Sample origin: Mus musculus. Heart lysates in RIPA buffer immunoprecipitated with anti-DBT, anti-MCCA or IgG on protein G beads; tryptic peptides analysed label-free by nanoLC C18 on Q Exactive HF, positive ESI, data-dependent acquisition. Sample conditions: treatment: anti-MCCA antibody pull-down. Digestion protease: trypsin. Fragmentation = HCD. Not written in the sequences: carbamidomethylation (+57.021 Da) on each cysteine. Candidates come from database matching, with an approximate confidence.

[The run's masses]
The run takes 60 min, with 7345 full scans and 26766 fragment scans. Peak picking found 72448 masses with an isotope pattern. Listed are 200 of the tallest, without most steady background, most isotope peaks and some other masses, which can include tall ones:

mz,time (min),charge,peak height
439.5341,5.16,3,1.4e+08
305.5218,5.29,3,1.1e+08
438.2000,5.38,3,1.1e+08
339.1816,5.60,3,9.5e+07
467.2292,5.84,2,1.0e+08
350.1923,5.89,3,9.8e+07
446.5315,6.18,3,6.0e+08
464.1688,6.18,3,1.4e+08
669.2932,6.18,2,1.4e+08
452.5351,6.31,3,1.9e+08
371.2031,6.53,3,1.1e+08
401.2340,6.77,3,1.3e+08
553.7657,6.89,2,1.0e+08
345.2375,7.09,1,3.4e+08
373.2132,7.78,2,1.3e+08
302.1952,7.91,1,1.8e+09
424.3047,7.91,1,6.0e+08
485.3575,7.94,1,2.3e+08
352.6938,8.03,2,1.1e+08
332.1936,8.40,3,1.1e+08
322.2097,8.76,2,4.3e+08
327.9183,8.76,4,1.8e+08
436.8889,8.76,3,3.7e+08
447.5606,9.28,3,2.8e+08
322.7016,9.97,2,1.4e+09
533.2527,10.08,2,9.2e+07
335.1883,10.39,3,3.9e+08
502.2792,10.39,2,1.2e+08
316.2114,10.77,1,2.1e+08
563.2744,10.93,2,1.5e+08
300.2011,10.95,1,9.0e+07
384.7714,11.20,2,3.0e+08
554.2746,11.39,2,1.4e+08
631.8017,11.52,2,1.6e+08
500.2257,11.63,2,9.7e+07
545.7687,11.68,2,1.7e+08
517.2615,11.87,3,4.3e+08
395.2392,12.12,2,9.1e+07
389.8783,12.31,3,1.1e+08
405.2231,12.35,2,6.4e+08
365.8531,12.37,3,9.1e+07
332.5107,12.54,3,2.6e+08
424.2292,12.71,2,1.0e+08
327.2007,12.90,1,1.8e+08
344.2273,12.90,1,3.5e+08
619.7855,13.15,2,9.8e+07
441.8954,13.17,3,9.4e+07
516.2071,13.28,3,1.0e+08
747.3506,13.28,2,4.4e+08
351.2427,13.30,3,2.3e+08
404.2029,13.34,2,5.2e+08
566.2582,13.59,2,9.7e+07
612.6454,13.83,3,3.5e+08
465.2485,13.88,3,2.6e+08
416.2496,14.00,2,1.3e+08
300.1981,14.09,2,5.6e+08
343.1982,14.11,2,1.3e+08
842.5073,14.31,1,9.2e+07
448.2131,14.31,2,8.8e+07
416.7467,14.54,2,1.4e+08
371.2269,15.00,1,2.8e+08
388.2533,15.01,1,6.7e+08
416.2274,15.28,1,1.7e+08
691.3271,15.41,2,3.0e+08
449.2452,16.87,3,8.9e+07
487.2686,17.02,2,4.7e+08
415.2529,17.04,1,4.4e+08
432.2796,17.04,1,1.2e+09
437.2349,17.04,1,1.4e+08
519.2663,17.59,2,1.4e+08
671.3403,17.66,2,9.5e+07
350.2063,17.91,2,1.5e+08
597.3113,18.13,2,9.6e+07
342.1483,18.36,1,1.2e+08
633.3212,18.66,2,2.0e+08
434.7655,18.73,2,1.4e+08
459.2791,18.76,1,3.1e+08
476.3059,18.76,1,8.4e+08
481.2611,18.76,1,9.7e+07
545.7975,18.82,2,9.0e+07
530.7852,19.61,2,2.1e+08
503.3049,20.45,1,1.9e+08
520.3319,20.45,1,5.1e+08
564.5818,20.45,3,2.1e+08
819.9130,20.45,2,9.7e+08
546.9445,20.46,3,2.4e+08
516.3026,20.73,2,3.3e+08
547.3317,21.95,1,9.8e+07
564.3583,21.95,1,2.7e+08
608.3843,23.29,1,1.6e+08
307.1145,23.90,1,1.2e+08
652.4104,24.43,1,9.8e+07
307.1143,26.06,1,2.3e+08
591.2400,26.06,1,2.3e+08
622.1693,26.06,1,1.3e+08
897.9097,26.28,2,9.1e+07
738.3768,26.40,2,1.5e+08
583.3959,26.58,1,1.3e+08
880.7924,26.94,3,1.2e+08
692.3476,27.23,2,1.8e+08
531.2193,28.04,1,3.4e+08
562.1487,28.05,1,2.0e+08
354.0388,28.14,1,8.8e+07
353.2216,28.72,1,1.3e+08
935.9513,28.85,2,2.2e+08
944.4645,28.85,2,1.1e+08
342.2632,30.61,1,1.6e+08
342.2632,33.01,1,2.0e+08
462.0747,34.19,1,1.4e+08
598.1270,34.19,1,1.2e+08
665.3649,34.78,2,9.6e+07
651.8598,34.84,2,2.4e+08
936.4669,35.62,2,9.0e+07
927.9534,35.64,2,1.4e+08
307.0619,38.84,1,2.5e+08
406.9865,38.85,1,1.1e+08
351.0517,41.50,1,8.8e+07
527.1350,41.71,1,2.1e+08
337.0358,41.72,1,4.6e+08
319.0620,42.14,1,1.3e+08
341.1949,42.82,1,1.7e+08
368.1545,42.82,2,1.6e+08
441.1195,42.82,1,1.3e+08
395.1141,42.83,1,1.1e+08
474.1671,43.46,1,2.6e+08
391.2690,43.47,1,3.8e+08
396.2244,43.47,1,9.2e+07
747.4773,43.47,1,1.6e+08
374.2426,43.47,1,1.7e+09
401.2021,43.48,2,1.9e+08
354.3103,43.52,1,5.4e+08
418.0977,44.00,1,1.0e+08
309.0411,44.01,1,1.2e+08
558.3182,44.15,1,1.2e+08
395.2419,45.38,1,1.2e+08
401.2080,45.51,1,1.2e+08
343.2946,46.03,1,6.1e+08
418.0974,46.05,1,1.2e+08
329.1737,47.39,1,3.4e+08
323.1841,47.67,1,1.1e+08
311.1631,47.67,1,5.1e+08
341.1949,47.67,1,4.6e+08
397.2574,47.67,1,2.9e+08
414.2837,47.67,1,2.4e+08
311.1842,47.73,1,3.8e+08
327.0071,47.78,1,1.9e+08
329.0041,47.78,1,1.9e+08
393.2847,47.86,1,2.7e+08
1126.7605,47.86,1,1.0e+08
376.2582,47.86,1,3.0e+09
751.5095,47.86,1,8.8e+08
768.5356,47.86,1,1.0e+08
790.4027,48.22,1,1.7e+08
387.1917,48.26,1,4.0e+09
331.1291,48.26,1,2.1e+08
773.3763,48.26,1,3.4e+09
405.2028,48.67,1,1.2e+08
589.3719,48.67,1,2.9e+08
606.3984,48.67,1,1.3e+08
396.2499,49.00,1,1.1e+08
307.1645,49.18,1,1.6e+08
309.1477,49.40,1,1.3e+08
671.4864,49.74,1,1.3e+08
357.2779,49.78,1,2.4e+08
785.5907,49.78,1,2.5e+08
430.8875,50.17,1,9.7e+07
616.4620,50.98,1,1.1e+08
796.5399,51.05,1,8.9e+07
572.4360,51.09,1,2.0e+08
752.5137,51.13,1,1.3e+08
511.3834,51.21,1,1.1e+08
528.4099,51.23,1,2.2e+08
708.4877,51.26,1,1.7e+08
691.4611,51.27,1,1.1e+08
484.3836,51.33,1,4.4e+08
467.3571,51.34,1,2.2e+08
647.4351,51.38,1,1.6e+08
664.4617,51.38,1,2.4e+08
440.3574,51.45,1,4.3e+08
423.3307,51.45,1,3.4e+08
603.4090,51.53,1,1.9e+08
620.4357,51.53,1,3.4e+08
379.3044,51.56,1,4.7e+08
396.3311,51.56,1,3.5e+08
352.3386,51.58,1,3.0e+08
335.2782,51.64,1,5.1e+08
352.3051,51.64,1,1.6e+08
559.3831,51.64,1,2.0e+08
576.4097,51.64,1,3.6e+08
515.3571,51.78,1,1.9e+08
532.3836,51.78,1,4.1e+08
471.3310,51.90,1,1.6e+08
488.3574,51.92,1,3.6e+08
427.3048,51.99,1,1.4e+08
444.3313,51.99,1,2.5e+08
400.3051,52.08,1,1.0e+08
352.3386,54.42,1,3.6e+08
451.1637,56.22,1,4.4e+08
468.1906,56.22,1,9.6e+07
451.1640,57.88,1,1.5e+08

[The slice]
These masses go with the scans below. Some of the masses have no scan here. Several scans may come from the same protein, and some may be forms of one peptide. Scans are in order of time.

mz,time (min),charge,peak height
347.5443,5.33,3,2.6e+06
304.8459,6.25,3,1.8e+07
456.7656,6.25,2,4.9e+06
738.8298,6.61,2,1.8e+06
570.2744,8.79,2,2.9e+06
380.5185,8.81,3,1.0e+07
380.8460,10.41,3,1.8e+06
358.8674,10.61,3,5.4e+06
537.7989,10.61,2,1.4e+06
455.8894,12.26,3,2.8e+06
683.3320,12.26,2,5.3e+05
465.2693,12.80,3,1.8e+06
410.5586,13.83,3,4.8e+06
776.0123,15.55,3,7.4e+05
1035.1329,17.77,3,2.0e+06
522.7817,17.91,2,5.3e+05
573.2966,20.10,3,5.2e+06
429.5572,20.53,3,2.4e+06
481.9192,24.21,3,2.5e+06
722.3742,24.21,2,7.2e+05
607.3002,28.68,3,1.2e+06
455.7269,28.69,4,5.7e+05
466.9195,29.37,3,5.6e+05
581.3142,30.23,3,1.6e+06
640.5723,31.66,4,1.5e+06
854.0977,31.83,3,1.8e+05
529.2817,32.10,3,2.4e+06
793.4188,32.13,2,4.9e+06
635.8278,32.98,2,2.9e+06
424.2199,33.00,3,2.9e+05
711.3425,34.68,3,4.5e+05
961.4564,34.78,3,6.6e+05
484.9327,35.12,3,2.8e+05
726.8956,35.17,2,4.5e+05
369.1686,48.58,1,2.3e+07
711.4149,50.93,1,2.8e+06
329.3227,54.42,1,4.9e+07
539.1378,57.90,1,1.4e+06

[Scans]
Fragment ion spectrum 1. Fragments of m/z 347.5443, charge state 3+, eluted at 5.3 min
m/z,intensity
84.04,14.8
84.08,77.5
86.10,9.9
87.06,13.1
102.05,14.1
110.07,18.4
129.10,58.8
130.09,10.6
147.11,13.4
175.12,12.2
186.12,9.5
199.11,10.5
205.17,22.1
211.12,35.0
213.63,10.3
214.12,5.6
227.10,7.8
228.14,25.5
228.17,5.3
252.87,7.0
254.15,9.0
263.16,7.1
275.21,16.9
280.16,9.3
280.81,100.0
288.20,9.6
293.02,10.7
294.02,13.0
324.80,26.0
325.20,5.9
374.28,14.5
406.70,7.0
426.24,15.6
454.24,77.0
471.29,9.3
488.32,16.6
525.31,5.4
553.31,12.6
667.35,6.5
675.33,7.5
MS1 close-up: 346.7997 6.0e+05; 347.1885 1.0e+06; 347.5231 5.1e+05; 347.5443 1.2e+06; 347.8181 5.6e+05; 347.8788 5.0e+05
Peptide call: ARPEVNVKK
How sure: 99%
Peak labels: 147.11 y1, 275.21 y2, 374.28 y3, 488.32 y4, 228.14 b2, 325.20 b3, 454.24 b4, 553.31 b5, 667.35 b6, 129.10 y1-H2O, 130.09 y1-NH3, 471.29 y4-NH3, 211.12 b2-NH3, 426.24 a4, 525.31 a5, 84.04 imm(E-H2O), 84.08 imm(K-NH3), 87.06 imm(N), 102.05 imm(E)

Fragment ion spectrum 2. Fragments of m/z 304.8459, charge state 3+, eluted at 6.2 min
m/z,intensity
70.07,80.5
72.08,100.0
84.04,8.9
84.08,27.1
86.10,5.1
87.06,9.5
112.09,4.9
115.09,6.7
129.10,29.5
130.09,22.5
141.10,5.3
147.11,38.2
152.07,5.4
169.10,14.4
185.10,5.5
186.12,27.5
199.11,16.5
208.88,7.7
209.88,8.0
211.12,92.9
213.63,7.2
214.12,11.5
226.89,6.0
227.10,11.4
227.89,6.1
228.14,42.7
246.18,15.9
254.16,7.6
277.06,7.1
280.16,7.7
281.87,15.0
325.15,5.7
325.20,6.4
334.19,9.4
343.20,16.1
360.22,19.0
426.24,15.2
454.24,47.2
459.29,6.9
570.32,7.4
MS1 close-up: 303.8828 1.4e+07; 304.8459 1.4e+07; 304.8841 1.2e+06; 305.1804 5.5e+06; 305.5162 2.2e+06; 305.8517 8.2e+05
Relative to scan 1, the neutral mass is about 128.10 Da lighter. The peaks in common include that scan's b2, b3, b4 and y1. Moved by the same mass: that scan's y3 to 246.18 (y2 here), y4 to 360.22 (y3 here).
Peptide call: ARPEVNVK
How sure: 99%
Peak labels: 147.11 y1, 246.18 y2, 360.22 y3, 459.29 y4, 343.20 y6^2+, 228.14 b2, 325.20 b3, 454.24 b4, 129.10 y1-H2O, 130.09 y1-NH3, 570.32 y5-H2O, 334.19 y6-H2O^2+, 211.12 b2-NH3, 426.24 a4, 186.12 int VN-CO, 199.11 int PE-CO, 214.12 int VN, 227.10 int PE, 254.16 int RP, 70.07 imm(P), 72.08 imm(V), 84.04 imm(E-H2O), 84.08 imm(K-NH3), 87.06 imm(N), 112.09 imm(R-NH3)

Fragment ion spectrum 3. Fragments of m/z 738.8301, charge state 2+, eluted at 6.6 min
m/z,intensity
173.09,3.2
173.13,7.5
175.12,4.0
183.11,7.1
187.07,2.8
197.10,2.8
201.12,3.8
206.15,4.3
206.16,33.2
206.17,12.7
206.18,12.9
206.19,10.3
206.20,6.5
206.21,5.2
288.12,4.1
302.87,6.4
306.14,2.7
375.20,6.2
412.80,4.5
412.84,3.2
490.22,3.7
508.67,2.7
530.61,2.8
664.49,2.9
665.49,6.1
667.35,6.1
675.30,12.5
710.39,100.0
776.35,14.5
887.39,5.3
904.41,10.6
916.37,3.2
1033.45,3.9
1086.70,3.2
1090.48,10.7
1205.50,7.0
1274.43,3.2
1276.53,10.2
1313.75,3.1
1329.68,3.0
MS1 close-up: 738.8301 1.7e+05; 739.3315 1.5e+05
Peptide call: VTADGEQTGQDAER
How sure: 99%
Peak labels: 175.12 y1, 375.20 y3, 490.22 y4, 675.30 y6, 776.35 y7, 904.41 y8, 1033.45 y9, 1090.48 y10, 1205.50 y11, 1276.53 y12, 201.12 b2, 887.39 y8-NH3, 183.11 b2-H2O, 173.13 a2, 288.12 int TAD

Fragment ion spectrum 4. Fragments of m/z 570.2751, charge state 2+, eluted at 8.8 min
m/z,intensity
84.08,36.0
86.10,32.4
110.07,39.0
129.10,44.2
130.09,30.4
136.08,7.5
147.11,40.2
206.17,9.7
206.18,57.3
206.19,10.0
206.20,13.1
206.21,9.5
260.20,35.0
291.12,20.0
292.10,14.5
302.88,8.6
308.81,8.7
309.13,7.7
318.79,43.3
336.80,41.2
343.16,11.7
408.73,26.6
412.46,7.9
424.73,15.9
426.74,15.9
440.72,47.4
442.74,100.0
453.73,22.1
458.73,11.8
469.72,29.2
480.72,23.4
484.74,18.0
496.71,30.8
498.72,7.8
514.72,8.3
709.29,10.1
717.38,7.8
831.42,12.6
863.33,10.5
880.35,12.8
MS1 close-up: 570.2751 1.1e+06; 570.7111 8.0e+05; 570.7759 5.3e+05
Peptide call: GNHNDLNDLK
How sure: 99%
Peak labels: 147.11 y1, 260.20 y2, 717.38 y6, 831.42 y7, 484.74 y8^2+, 309.13 b3, 880.35 b8, 129.10 y1-H2O, 130.09 y1-NH3, 291.12 b3-H2O, 292.10 b3-NH3, 863.33 b8-NH3, 343.16 int NDL, 84.08 imm(K-NH3), 86.10 imm(L/I), 110.07 imm(H)

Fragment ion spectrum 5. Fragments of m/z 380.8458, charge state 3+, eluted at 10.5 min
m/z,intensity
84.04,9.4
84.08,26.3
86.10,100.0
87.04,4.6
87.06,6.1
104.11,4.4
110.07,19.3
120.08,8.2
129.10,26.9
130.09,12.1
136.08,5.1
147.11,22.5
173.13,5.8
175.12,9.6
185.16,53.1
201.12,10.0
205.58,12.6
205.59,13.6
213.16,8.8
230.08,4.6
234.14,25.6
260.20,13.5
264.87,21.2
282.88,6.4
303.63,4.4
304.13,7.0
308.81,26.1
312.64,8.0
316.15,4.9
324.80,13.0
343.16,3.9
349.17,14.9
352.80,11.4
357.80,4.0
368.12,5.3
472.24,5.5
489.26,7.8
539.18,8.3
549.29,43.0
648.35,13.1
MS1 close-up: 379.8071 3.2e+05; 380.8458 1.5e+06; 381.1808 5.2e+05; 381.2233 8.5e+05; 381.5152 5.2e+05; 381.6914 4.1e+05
Peptide call: GNHN(deam)DLNDLK
How sure: 40%
Alternative assignments: GN(deam)HNDLNDLK [40%]
The doubt is over which residue is modified.
Peak labels (first sequence): 147.11 y1, 260.20 y2, 489.26 y4, 539.18 b5, 129.10 y1-H2O, 130.09 y1-NH3, 472.24 y4-NH3, 343.16 int DLN, 368.12 int HN(deam)D, 84.08 imm(K-NH3), 86.10 imm(L/I), 87.06 imm(N), 110.07 imm(H)

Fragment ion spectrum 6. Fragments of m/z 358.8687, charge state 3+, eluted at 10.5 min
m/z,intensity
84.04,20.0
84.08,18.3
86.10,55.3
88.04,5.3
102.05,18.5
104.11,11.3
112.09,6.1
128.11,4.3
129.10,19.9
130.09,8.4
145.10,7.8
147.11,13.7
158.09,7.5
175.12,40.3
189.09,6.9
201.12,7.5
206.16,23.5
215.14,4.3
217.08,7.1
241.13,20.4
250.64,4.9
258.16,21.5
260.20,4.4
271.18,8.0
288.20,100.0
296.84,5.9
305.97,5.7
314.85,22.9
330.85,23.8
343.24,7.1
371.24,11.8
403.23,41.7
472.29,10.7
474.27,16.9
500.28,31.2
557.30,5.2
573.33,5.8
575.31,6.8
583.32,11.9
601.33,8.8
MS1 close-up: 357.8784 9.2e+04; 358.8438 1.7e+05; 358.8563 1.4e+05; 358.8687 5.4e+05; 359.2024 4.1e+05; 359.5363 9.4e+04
Peptide call: TRLETADLR
How sure: 99%
Peak labels: 175.12 y1, 288.20 y2, 403.23 y3, 474.27 y4, 575.31 y5, 258.16 b2, 371.24 b3, 500.28 b4, 250.64 b4^2+, 601.33 b5, 158.09 y1-NH3, 271.18 y2-NH3, 557.30 y5-H2O, 241.13 b2-NH3, 583.32 b5-H2O, 343.24 a3, 472.29 a4, 573.33 a5, 84.04 imm(E-H2O), 86.10 imm(L/I), 88.04 imm(D), 102.05 imm(E), 112.09 imm(R-NH3)

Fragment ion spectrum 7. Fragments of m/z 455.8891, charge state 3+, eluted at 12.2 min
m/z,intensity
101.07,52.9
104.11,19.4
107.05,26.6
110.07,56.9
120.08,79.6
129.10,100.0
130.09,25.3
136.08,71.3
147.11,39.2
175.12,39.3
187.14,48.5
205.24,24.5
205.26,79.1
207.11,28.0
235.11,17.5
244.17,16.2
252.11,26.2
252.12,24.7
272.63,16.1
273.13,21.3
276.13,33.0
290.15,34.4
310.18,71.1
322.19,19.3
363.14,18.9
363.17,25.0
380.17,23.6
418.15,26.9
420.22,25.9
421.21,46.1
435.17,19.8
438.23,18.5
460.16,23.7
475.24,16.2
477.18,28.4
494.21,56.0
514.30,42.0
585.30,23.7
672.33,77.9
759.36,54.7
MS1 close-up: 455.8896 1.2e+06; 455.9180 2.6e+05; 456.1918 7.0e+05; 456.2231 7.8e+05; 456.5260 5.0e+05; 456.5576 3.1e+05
Peptide call: NQHNISSFQYK
How sure: 99%
Peak labels: 147.11 y1, 310.18 y2, 438.23 y3, 585.30 y4, 672.33 y5, 759.36 y6, 380.17 b3, 494.21 b4, 129.10 y1-H2O, 130.09 y1-NH3, 420.22 y3-H2O, 421.21 y3-NH3, 363.14 b3-NH3, 477.18 b4-NH3, 207.11 int SF-CO, 235.11 int SF, 252.11 int HN, 276.13 int FQ, 363.17 int SFQ, 101.07 imm(Q), 110.07 imm(H), 120.08 imm(F), 136.08 imm(Y)

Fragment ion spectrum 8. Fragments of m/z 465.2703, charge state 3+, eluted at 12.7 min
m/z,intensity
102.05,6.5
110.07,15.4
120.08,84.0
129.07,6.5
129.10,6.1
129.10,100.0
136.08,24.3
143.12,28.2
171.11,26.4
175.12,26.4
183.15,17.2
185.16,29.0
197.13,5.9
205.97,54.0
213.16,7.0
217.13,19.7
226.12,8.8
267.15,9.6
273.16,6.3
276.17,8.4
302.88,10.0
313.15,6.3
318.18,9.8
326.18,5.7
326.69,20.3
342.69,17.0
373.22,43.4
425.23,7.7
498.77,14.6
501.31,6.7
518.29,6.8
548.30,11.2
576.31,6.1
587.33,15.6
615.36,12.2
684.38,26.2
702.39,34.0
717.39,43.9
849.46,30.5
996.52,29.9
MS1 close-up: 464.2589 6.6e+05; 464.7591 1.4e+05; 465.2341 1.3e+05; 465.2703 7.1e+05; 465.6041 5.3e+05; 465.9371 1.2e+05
Peptide call: KVAVFFSNKPTR
How sure: 99%
Peak labels: 175.12 y1, 276.17 y2, 373.22 y3, 501.31 y4, 615.36 y5, 702.39 y6, 849.46 y7, 425.23 y7^2+, 996.52 y8, 498.77 y8^2+, 548.30 y9^2+, 684.38 y6-H2O, 342.69 y6-H2O^2+, 143.12 int VA-CO, 171.11 int VA, 318.18 int AVF, 120.08 imm(F)

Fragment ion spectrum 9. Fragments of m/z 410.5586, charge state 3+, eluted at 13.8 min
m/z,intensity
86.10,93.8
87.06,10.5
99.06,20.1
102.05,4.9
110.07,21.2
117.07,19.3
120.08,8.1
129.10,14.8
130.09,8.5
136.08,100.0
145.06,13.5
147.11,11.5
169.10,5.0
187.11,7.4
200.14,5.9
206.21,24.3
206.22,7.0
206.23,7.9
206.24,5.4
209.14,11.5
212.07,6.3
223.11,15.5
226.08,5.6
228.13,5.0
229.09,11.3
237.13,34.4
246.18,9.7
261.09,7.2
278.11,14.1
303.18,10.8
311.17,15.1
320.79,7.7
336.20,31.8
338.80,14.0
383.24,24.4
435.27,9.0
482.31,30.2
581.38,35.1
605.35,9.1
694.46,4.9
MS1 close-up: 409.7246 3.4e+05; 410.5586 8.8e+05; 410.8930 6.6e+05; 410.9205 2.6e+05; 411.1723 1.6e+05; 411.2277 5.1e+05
Peptide call: GSYNNIVVHVK
How sure: 99%
Peak labels: 147.11 y1, 246.18 y2, 383.24 y3, 482.31 y4, 581.38 y5, 694.46 y6, 145.06 b2, 129.10 y1-H2O, 130.09 y1-NH3, 117.07 a2, 200.14 int NI-CO, 209.14 int VH-CO, 228.13 int NI, 229.09 int NN, 237.13 int VH, 278.11 int YN, 336.20 int VVH, 435.27 int VVHV, 86.10 imm(L/I), 87.06 imm(N), 110.07 imm(H), 136.08 imm(Y)

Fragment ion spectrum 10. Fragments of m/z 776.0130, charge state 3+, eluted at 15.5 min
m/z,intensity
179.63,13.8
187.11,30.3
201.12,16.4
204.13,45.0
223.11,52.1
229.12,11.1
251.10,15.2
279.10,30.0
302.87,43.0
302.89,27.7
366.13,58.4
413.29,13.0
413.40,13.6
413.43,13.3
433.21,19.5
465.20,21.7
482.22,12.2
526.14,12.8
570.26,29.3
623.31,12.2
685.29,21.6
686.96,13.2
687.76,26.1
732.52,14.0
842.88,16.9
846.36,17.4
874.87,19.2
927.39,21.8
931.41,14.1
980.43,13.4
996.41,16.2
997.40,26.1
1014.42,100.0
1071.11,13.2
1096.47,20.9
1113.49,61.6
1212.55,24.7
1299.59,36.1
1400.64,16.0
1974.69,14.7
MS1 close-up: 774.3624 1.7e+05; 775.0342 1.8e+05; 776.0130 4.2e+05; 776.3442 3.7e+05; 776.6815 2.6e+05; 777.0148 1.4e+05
Peptide call: VSYDLGSGM(ox)TSVVSNQN(deam)HNDGK
How sure: 95%
Peak labels: 204.13 y2, 433.21 y4, 570.26 y5, 685.29 y6, 927.39 y8, 1014.42 y9, 1113.49 y10, 1212.55 y11, 1299.59 y12, 1400.64 y13, 846.36 y16^2+, 874.87 y17^2+, 931.41 y18^2+, 187.11 b2, 465.20 b4, 996.41 y9-H2O, 997.40 y9-NH3, 842.88 y17-CH4SO^2+, 980.43 y19-NH3^2+, 1096.47 b11-H2O, 201.12 int DL-CO, 223.11 int SY-CO, 229.12 int DL, 251.10 int SY, 279.10 int YD, 366.13 int SYD

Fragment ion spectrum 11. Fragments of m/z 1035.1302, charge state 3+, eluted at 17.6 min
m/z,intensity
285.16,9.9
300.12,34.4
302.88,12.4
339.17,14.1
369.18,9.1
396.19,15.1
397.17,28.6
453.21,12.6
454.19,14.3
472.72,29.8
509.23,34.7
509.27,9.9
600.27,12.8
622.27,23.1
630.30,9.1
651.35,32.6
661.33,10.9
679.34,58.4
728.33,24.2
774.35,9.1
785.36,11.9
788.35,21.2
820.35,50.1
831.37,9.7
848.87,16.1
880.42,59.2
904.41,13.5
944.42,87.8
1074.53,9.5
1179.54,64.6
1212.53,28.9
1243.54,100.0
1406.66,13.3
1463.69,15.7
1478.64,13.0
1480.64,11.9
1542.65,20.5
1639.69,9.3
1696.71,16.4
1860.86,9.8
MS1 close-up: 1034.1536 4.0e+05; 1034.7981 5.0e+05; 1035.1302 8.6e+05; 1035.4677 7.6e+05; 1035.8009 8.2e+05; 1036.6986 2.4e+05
Peptide call: not identified

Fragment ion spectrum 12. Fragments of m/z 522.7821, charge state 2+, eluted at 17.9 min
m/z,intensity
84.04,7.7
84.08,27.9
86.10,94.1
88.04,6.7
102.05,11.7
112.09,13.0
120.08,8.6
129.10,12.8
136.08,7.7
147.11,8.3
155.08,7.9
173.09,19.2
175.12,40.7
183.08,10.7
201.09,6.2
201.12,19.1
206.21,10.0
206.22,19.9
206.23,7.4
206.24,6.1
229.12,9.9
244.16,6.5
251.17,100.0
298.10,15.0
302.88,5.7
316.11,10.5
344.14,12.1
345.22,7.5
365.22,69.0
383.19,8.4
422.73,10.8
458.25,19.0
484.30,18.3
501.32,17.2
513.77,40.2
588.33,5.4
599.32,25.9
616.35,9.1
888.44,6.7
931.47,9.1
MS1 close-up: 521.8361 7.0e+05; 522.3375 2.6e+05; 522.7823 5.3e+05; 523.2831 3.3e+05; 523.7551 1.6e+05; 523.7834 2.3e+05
Peptide call: IDDLAQEIK
How sure: 99%
Peak labels: 147.11 y1, 588.33 y5, 931.47 y8, 229.12 b2, 344.14 b3, 129.10 y1-H2O, 201.12 a2, 84.04 imm(E-H2O), 84.08 imm(K-NH3), 86.10 imm(L/I), 88.04 imm(D), 102.05 imm(E)

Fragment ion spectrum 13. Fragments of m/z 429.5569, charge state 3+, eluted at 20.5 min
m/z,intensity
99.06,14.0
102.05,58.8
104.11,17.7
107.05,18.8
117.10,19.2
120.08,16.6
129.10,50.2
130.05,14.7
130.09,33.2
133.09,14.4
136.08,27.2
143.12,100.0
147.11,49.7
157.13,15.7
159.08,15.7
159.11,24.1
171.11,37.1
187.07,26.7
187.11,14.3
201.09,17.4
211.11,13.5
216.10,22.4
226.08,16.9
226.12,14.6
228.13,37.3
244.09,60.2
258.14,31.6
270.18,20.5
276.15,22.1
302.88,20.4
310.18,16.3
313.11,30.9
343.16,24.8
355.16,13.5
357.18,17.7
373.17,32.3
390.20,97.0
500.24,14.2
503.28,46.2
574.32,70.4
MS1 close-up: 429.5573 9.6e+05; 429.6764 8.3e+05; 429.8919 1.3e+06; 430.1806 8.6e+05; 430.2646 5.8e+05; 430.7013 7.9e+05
Peptide call: GLVQDAEAINEK
How sure: 99%
Peak labels: 147.11 y1, 276.15 y2, 390.20 y3, 503.28 y4, 574.32 y5, 171.11 b2, 270.18 b3, 129.10 y1-H2O, 130.09 y1-NH3, 258.14 y2-H2O, 373.17 y3-NH3, 500.24 y9-H2O^2+, 143.12 a2, 159.08 int DA-CO, 187.07 int DA, 201.09 int AE, 216.10 int QD-CO, 228.13 int VQ, 244.09 int QD, 343.16 int VQD, 357.18 int INE, 102.05 imm(E)

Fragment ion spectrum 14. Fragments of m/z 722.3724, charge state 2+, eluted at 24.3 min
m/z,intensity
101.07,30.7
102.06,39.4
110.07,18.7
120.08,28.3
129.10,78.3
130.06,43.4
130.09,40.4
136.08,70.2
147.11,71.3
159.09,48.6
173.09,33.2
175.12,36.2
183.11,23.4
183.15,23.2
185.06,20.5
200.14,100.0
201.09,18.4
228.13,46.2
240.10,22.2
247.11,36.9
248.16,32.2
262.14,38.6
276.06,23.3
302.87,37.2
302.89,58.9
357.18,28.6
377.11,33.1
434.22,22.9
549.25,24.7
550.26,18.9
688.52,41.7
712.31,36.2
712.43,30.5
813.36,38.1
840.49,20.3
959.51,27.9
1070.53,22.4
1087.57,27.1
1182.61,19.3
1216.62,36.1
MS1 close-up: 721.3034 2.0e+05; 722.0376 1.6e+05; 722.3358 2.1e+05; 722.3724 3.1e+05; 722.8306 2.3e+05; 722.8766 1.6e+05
Peptide call: NLEQEADRLIDK
How sure: 90%
Peak labels: 147.11 y1, 262.14 y2, 959.51 y8, 1087.57 y9, 1216.62 y10, 228.13 b2, 357.18 b3, 1182.61 b10, 129.10 y1-H2O, 130.09 y1-NH3, 200.14 a2, 101.07 imm(Q), 102.06 imm(E)

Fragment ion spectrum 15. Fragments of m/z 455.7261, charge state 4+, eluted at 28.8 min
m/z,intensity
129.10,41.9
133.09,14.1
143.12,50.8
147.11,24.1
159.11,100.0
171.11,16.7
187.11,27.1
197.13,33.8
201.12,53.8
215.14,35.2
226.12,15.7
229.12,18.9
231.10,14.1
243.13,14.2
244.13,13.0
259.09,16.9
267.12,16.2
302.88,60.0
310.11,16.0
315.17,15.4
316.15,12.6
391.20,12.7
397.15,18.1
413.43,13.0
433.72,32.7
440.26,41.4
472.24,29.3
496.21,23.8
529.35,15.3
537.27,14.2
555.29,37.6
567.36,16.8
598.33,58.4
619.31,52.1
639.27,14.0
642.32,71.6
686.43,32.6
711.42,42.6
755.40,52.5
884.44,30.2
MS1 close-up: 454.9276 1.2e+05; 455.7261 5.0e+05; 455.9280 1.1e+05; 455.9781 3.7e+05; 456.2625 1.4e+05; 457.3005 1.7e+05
Peptide call: DLKDFMSVELSDGHVK
How sure: 99%
Peak labels: 147.11 y1, 440.26 y4, 555.29 y5, 642.32 y6, 755.40 y7, 884.44 y8, 229.12 b2, 472.24 b4, 619.31 b5, 129.10 y1-H2O, 537.27 y5-H2O, 433.72 y8-H2O^2+, 201.12 a2, 310.11 int DGH, 316.15 int SVE, 391.20 int KDF, 397.15 int SDGH

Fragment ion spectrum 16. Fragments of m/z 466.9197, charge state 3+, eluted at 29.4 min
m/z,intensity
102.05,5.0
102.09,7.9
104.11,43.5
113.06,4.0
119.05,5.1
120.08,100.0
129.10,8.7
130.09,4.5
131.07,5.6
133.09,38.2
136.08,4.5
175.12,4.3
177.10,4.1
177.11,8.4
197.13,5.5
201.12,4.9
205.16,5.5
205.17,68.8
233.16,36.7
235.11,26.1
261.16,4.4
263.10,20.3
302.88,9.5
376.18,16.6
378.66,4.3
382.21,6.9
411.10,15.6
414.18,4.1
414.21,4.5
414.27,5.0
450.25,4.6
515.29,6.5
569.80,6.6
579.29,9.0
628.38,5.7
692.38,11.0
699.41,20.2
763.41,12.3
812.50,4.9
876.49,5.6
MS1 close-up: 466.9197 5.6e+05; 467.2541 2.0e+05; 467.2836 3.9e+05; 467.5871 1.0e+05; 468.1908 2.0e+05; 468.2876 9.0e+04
Peptide call: FIDFLAIEM(ox)RK
How sure: 99%
Peak labels: 450.25 y3, 579.29 y4, 692.38 y5, 763.41 y6, 382.21 y6^2+, 876.49 y7, 569.80 y9^2+, 261.16 b2, 376.18 b3, 129.10 y1-H2O, 130.09 y1-NH3, 515.29 y4-CH4SO, 628.38 y5-CH4SO, 699.41 y6-CH4SO, 812.50 y7-CH4SO, 233.16 a2, 102.05 imm(E), 120.08 imm(F)

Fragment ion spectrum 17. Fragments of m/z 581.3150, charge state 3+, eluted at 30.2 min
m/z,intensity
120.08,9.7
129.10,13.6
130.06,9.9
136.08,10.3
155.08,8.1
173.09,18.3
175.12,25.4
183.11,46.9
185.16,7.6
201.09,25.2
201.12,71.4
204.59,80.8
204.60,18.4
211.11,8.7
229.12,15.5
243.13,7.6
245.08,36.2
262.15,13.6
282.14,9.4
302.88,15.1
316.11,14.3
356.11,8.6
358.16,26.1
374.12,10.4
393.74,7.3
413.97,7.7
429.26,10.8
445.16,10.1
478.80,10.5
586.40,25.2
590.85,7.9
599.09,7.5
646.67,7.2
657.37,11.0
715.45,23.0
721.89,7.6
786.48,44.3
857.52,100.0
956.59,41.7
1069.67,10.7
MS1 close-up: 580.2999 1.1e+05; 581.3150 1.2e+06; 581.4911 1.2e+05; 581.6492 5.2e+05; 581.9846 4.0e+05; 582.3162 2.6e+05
Peptide call: EVAEDELVAAEGLLKR
How sure: 99%
Peak labels: 175.12 y1, 586.40 y5, 715.45 y6, 786.48 y7, 393.74 y7^2+, 857.52 y8, 429.26 y8^2+, 956.59 y9, 478.80 y9^2+, 1069.67 y10, 657.37 y12^2+, 721.89 y13^2+, 229.12 b2, 590.85 y11-H2O^2+, 211.11 b2-H2O, 282.14 b3-H2O, 201.12 a2, 173.09 int AE-CO, 201.09 int AE, 243.13 int EL, 245.08 int ED, 316.11 int AED, 356.11 int EDE-H2O, 358.16 int DEL, 374.12 int EDE, 445.16 int AEDE

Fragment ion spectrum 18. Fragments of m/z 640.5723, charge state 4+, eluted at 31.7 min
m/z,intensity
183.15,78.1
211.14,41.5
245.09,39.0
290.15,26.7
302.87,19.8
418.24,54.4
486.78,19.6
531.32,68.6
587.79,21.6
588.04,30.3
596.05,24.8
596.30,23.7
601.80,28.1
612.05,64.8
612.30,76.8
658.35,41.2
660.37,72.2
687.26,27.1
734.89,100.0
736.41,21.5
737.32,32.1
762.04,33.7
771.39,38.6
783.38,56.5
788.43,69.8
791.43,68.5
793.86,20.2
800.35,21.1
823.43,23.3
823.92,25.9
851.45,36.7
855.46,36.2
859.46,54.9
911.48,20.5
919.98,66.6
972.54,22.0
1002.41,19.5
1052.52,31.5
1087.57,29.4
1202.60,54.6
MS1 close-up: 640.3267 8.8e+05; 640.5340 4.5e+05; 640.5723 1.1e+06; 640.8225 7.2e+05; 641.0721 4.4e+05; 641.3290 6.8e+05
Peptide call: LPPM(ox)SEELSDKIDDLAQEIKDR isolated at M+1
How sure: 75%
Alternative assignments: LPP(ox)MSEELSDKIDDLAQEIKDR isolated at M+1 [20%]
The doubt is over which residue is modified.
Peak labels (first sequence): 290.15 y2, 418.24 y3, 531.32 y4, 660.37 y5, 788.43 y6, 859.46 y7, 972.54 y8, 486.78 y8^2+, 1087.57 y9, 1202.60 y10, 601.80 y10^2+, 658.35 y11^2+, 823.43 y14^2+, 1052.52 y18^2+, 783.38 y20^3+, 587.79 y20^4+, 612.05 y21^4+, 211.14 b2, 800.35 b7, 793.86 b14^2+, 771.39 y6-NH3, 183.15 a2, 245.09 int PM(ox), 687.26 int PPM(ox)SEE, 588.04 y20^4+ isotope, 612.30 y21^4+ isotope, 823.92 y14^2+ isotope

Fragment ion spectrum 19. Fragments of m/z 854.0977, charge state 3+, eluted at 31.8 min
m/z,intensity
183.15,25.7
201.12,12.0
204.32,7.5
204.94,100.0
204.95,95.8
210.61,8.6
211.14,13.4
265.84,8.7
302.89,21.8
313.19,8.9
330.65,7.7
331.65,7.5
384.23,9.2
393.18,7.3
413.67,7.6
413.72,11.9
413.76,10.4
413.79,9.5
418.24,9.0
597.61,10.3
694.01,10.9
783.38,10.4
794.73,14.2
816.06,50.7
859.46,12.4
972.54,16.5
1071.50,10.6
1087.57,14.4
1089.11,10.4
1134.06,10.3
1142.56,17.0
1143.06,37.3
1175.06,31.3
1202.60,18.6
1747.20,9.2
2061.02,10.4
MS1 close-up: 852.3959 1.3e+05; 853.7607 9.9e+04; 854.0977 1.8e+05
Peptide call: LPPM(ox)SEELSDKIDDLAQEIKDR isolated at M+2
How sure: 70%
Alternative assignments: LPP(ox)MSEELSDKIDDLAQEIKDR isolated at M+2 [15%]
The doubt is over which residue is modified.
Peak labels (first sequence): 418.24 y3, 859.46 y7, 972.54 y8, 1087.57 y9, 1202.60 y10, 783.38 y20^3+, 211.14 b2, 183.15 a2

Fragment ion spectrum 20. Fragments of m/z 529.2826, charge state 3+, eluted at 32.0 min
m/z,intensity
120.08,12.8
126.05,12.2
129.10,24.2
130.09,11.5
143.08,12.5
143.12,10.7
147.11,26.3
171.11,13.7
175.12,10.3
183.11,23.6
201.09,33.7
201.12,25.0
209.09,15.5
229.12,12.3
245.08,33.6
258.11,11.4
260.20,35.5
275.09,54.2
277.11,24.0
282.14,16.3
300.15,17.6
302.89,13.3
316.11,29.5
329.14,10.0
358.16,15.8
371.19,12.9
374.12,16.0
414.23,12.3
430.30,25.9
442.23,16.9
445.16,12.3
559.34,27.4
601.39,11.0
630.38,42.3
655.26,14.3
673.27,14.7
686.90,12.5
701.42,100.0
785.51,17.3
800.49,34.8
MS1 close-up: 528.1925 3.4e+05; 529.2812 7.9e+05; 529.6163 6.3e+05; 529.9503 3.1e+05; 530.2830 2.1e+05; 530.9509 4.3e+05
Against scan 17, the neutral mass is about 156.10 Da lighter. The peaks in common include scan 17's b2. Shifted by that mass: scan 17's y5 to 430.30 (y4 here), y6 to 559.34 (y5 here), y7 to 630.38 (y6 here), y8 to 701.42 (y7 here), y9 to 800.49 (y8 here).
Peptide call: EVAEDELVAAEGLLK
How sure: 99%
Peak labels: 147.11 y1, 260.20 y2, 430.30 y4, 559.34 y5, 630.38 y6, 701.42 y7, 800.49 y8, 229.12 b2, 300.15 b3, 673.27 b6, 129.10 y1-H2O, 130.09 y1-NH3, 282.14 b3-H2O, 655.26 b6-H2O, 201.12 a2, 143.08 int AA, 143.12 int VA-CO, 171.11 int VA, 201.09 int AE, 245.08 int ED, 258.11 int AEG, 316.11 int AED, 329.14 int AAEG, 358.16 int DEL, 371.19 int VAAE, 374.12 int EDE, 445.16 int AEDE

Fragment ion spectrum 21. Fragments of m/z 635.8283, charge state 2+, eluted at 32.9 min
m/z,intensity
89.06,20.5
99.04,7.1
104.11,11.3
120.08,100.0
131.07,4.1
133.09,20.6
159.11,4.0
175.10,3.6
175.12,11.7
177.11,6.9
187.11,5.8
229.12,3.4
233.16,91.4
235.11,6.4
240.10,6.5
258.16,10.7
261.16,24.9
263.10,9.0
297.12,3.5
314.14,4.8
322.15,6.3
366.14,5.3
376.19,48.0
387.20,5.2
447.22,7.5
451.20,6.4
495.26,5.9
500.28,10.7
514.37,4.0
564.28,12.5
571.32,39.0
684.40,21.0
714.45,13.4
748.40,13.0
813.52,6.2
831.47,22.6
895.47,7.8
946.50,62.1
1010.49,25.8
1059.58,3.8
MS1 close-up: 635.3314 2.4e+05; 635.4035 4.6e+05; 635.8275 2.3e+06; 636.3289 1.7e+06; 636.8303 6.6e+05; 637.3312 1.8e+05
Relative to scan 16, the neutral mass is about 128.10 Da lighter. Recurring here: that scan's b2 and b3. Shifted by that mass: scan 16's y3 to 322.15 (y2 here), y4 to 451.20 (y3 here), y5 to 564.28 (y4 here), y7 to 748.40 (y6 here).
Peptide call: FIDFLAIEM(ox)R
How sure: 99%
Peak labels: 175.12 y1, 322.15 y2, 451.20 y3, 564.28 y4, 748.40 y6, 895.47 y7, 1010.49 y8, 261.16 b2, 376.19 b3, 258.16 y2-CH4SO, 387.20 y3-CH4SO, 500.28 y4-CH4SO, 571.32 y5-CH4SO, 684.40 y6-CH4SO, 831.47 y7-CH4SO, 946.50 y8-CH4SO, 1059.58 y9-CH4SO, 233.16 a2, 229.12 int ID, 235.11 int DF-CO, 263.10 int DF, 447.22 int DFLA, 120.08 imm(F)

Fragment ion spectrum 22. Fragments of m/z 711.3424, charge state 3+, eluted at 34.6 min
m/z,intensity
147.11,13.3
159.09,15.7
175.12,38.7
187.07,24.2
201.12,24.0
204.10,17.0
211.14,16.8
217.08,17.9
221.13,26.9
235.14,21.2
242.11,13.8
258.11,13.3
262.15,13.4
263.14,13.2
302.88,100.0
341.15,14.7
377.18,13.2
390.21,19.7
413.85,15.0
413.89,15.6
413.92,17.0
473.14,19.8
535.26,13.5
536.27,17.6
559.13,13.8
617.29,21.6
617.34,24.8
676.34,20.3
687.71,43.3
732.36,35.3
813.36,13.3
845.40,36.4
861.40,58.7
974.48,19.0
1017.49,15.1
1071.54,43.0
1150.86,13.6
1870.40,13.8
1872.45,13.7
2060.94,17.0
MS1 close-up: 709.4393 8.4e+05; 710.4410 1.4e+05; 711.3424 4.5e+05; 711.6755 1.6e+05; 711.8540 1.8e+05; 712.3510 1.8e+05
Peptide call: TDPGSIFDIDPLEDNIQSR
How sure: 99%
Peak labels: 175.12 y1, 262.15 y2, 390.21 y3, 617.34 y5, 732.36 y6, 861.40 y7, 974.48 y8, 1071.54 y9, 536.27 y9^2+, 217.08 b2, 242.11 int PGS, 617.29 int PGSIFD

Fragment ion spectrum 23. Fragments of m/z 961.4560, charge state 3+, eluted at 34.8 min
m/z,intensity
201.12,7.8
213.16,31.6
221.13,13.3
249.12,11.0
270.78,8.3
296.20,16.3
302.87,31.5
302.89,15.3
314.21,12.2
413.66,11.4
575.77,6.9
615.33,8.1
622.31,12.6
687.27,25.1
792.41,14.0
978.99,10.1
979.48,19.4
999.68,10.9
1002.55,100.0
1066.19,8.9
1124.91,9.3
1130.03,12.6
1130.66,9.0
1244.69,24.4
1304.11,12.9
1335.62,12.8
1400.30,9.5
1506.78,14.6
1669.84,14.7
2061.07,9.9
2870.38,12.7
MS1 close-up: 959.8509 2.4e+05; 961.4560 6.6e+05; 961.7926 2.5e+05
Peptide call: VITFTGCM(ox)GETYFDNKPIGLWNFR
How sure: 90%
Peak labels: 622.31 y4, 792.41 y6, 1002.55 y8, 1130.66 y9, 1244.69 y10, 1506.78 y12, 1669.84 y13, 978.99 y16^2+, 1335.62 y22^2+, 213.16 b2, 314.21 b3, 296.20 b3-H2O, 221.13 int TF-CO, 249.12 int TF, 979.48 y16^2+ isotope

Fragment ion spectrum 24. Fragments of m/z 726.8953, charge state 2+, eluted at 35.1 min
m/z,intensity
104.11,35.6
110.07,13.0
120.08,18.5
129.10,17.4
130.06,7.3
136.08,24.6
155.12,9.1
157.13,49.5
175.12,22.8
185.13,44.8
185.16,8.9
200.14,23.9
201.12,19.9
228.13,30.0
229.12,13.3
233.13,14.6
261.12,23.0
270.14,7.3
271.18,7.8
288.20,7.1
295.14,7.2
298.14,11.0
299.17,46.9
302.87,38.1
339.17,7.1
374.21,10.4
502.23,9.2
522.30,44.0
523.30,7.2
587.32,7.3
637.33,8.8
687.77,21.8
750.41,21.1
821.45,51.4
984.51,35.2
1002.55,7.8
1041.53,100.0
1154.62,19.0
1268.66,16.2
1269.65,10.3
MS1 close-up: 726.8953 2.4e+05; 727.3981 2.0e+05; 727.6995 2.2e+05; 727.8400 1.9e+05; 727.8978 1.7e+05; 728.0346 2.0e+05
Peptide call: ALNLGYALDYALR
How sure: 99%
Peak labels: 175.12 y1, 288.20 y2, 522.30 y4, 637.33 y5, 750.41 y6, 821.45 y7, 984.51 y8, 1041.53 y9, 1154.62 y10, 1268.66 y11, 185.13 b2, 299.17 b3, 157.13 a2, 271.18 a3, 200.14 int LN-CO, 201.12 int LD-CO, 228.13 int LN, 229.12 int LD, 136.08 imm(Y)

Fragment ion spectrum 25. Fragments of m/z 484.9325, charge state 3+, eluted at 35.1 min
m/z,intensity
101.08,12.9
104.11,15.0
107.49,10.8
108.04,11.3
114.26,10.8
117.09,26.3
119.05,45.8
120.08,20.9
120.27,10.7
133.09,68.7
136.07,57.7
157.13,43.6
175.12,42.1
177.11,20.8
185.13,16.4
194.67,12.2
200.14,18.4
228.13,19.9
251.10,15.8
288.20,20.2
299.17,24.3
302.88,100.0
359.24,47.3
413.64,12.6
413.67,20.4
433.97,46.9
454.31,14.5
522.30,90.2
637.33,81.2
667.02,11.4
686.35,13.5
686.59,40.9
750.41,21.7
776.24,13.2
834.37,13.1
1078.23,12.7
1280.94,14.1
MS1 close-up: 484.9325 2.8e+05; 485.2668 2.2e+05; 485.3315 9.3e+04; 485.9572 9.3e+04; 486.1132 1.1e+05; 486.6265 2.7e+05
The same neutral mass as scan 24, in a different charge state and at about the same time. Recurring here: that scan's b2, b3, y1, y2, y4, y5 and y6.
Peptide call: ALNLGYALDYALR
How sure: 99%
Peak labels: 175.12 y1, 288.20 y2, 359.24 y3, 522.30 y4, 637.33 y5, 750.41 y6, 185.13 b2, 299.17 b3, 686.35 b7-NH3, 157.13 a2, 200.14 int LN-CO, 228.13 int LN, 136.07 imm(Y)

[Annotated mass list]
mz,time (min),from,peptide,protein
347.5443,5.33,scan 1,ARPEVNVKK,Lama2
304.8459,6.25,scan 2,ARPEVNVK,Lama2
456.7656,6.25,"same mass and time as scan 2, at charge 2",ARPEVNVK,Lama2
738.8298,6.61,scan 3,VTADGEQTGQDAER,Lama2
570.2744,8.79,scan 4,GNHNDLNDLK,Lama2
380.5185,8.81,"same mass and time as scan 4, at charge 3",GNHNDLNDLK,Lama2
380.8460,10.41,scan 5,GNHN(deam)DLNDLK (only a guess),"Lama2, if the peptide is right"
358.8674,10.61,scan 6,TRLETADLR,Lama2
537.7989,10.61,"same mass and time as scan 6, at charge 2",TRLETADLR,Lama2
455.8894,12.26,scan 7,NQHNISSFQYK,a variant or close relative of Nebl
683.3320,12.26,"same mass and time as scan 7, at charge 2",NQHNISSFQYK,a variant or close relative of Nebl
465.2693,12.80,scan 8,KVAVFFSNKPTR,Col6a3
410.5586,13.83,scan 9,GSYNNIVVHVK,Lama2
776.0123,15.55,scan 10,VSYDLGSGM(ox)TSVVSNQN(deam)HNDGK,Lama2
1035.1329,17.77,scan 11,unassigned,-
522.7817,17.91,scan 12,IDDLAQEIK,Lama2
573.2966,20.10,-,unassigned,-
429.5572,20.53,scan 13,GLVQDAEAINEK,Lama2
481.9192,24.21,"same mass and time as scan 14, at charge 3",NLEQEADRLIDK,Lama2
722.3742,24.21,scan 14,NLEQEADRLIDK,Lama2
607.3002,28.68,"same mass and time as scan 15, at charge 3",DLKDFMSVELSDGHVK,Lama2
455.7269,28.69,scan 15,DLKDFMSVELSDGHVK,Lama2
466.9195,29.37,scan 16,FIDFLAIEM(ox)RK,Lama2
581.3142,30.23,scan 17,EVAEDELVAAEGLLKR,Lama2
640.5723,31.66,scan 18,LPPM(ox)SEELSDKIDDLAQEIKDR isolated at M+1 (site uncertain),Lama2
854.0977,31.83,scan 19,LPPM(ox)SEELSDKIDDLAQEIKDR isolated at M+2 (site uncertain),Lama2
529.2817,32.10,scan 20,EVAEDELVAAEGLLK,Lama2
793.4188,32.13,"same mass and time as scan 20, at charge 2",EVAEDELVAAEGLLK,Lama2
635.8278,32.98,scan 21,FIDFLAIEM(ox)R,Lama2
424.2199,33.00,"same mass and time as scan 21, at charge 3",FIDFLAIEM(ox)R,Lama2
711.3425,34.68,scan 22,TDPGSIFDIDPLEDNIQSR,Nebl
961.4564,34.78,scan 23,VITFTGCM(ox)GETYFDNKPIGLWNFR,Lama2
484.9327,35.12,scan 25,ALNLGYALDYALR,Col6a3
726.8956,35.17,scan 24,ALNLGYALDYALR,Col6a3
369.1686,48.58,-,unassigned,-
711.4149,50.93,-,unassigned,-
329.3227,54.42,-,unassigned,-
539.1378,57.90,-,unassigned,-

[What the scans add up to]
- Scans 1, 2, 3, 4, 6, 9, 10, 12, 13, 14, 15, 16, 17, 18, 19, 20, 21 and 23: 17 peptides of Laminin subunit alpha-2 (Lama2, Q60675). These scans cover residues 1653-1666, 1680-1691, 1734-1749, 1859-1880, 1986-2004, 2097-2108, 2161-2171, 2187-2197, 2292-2315, 2380-2417 and 2479-2487 of its 3118 residues. Scan 5 may belong here too.
- Scans 7 and 22: 2 peptides of Nebulette (Nebl, B7ZCI2) or of its close relatives.
- Scans 8, 24 and 25: 2 peptides of Collagen, type VI, alpha 3 (Col6a3, J3QQ16). These scans cover residues 305-317 and 1900-1911 of its 2677 residues.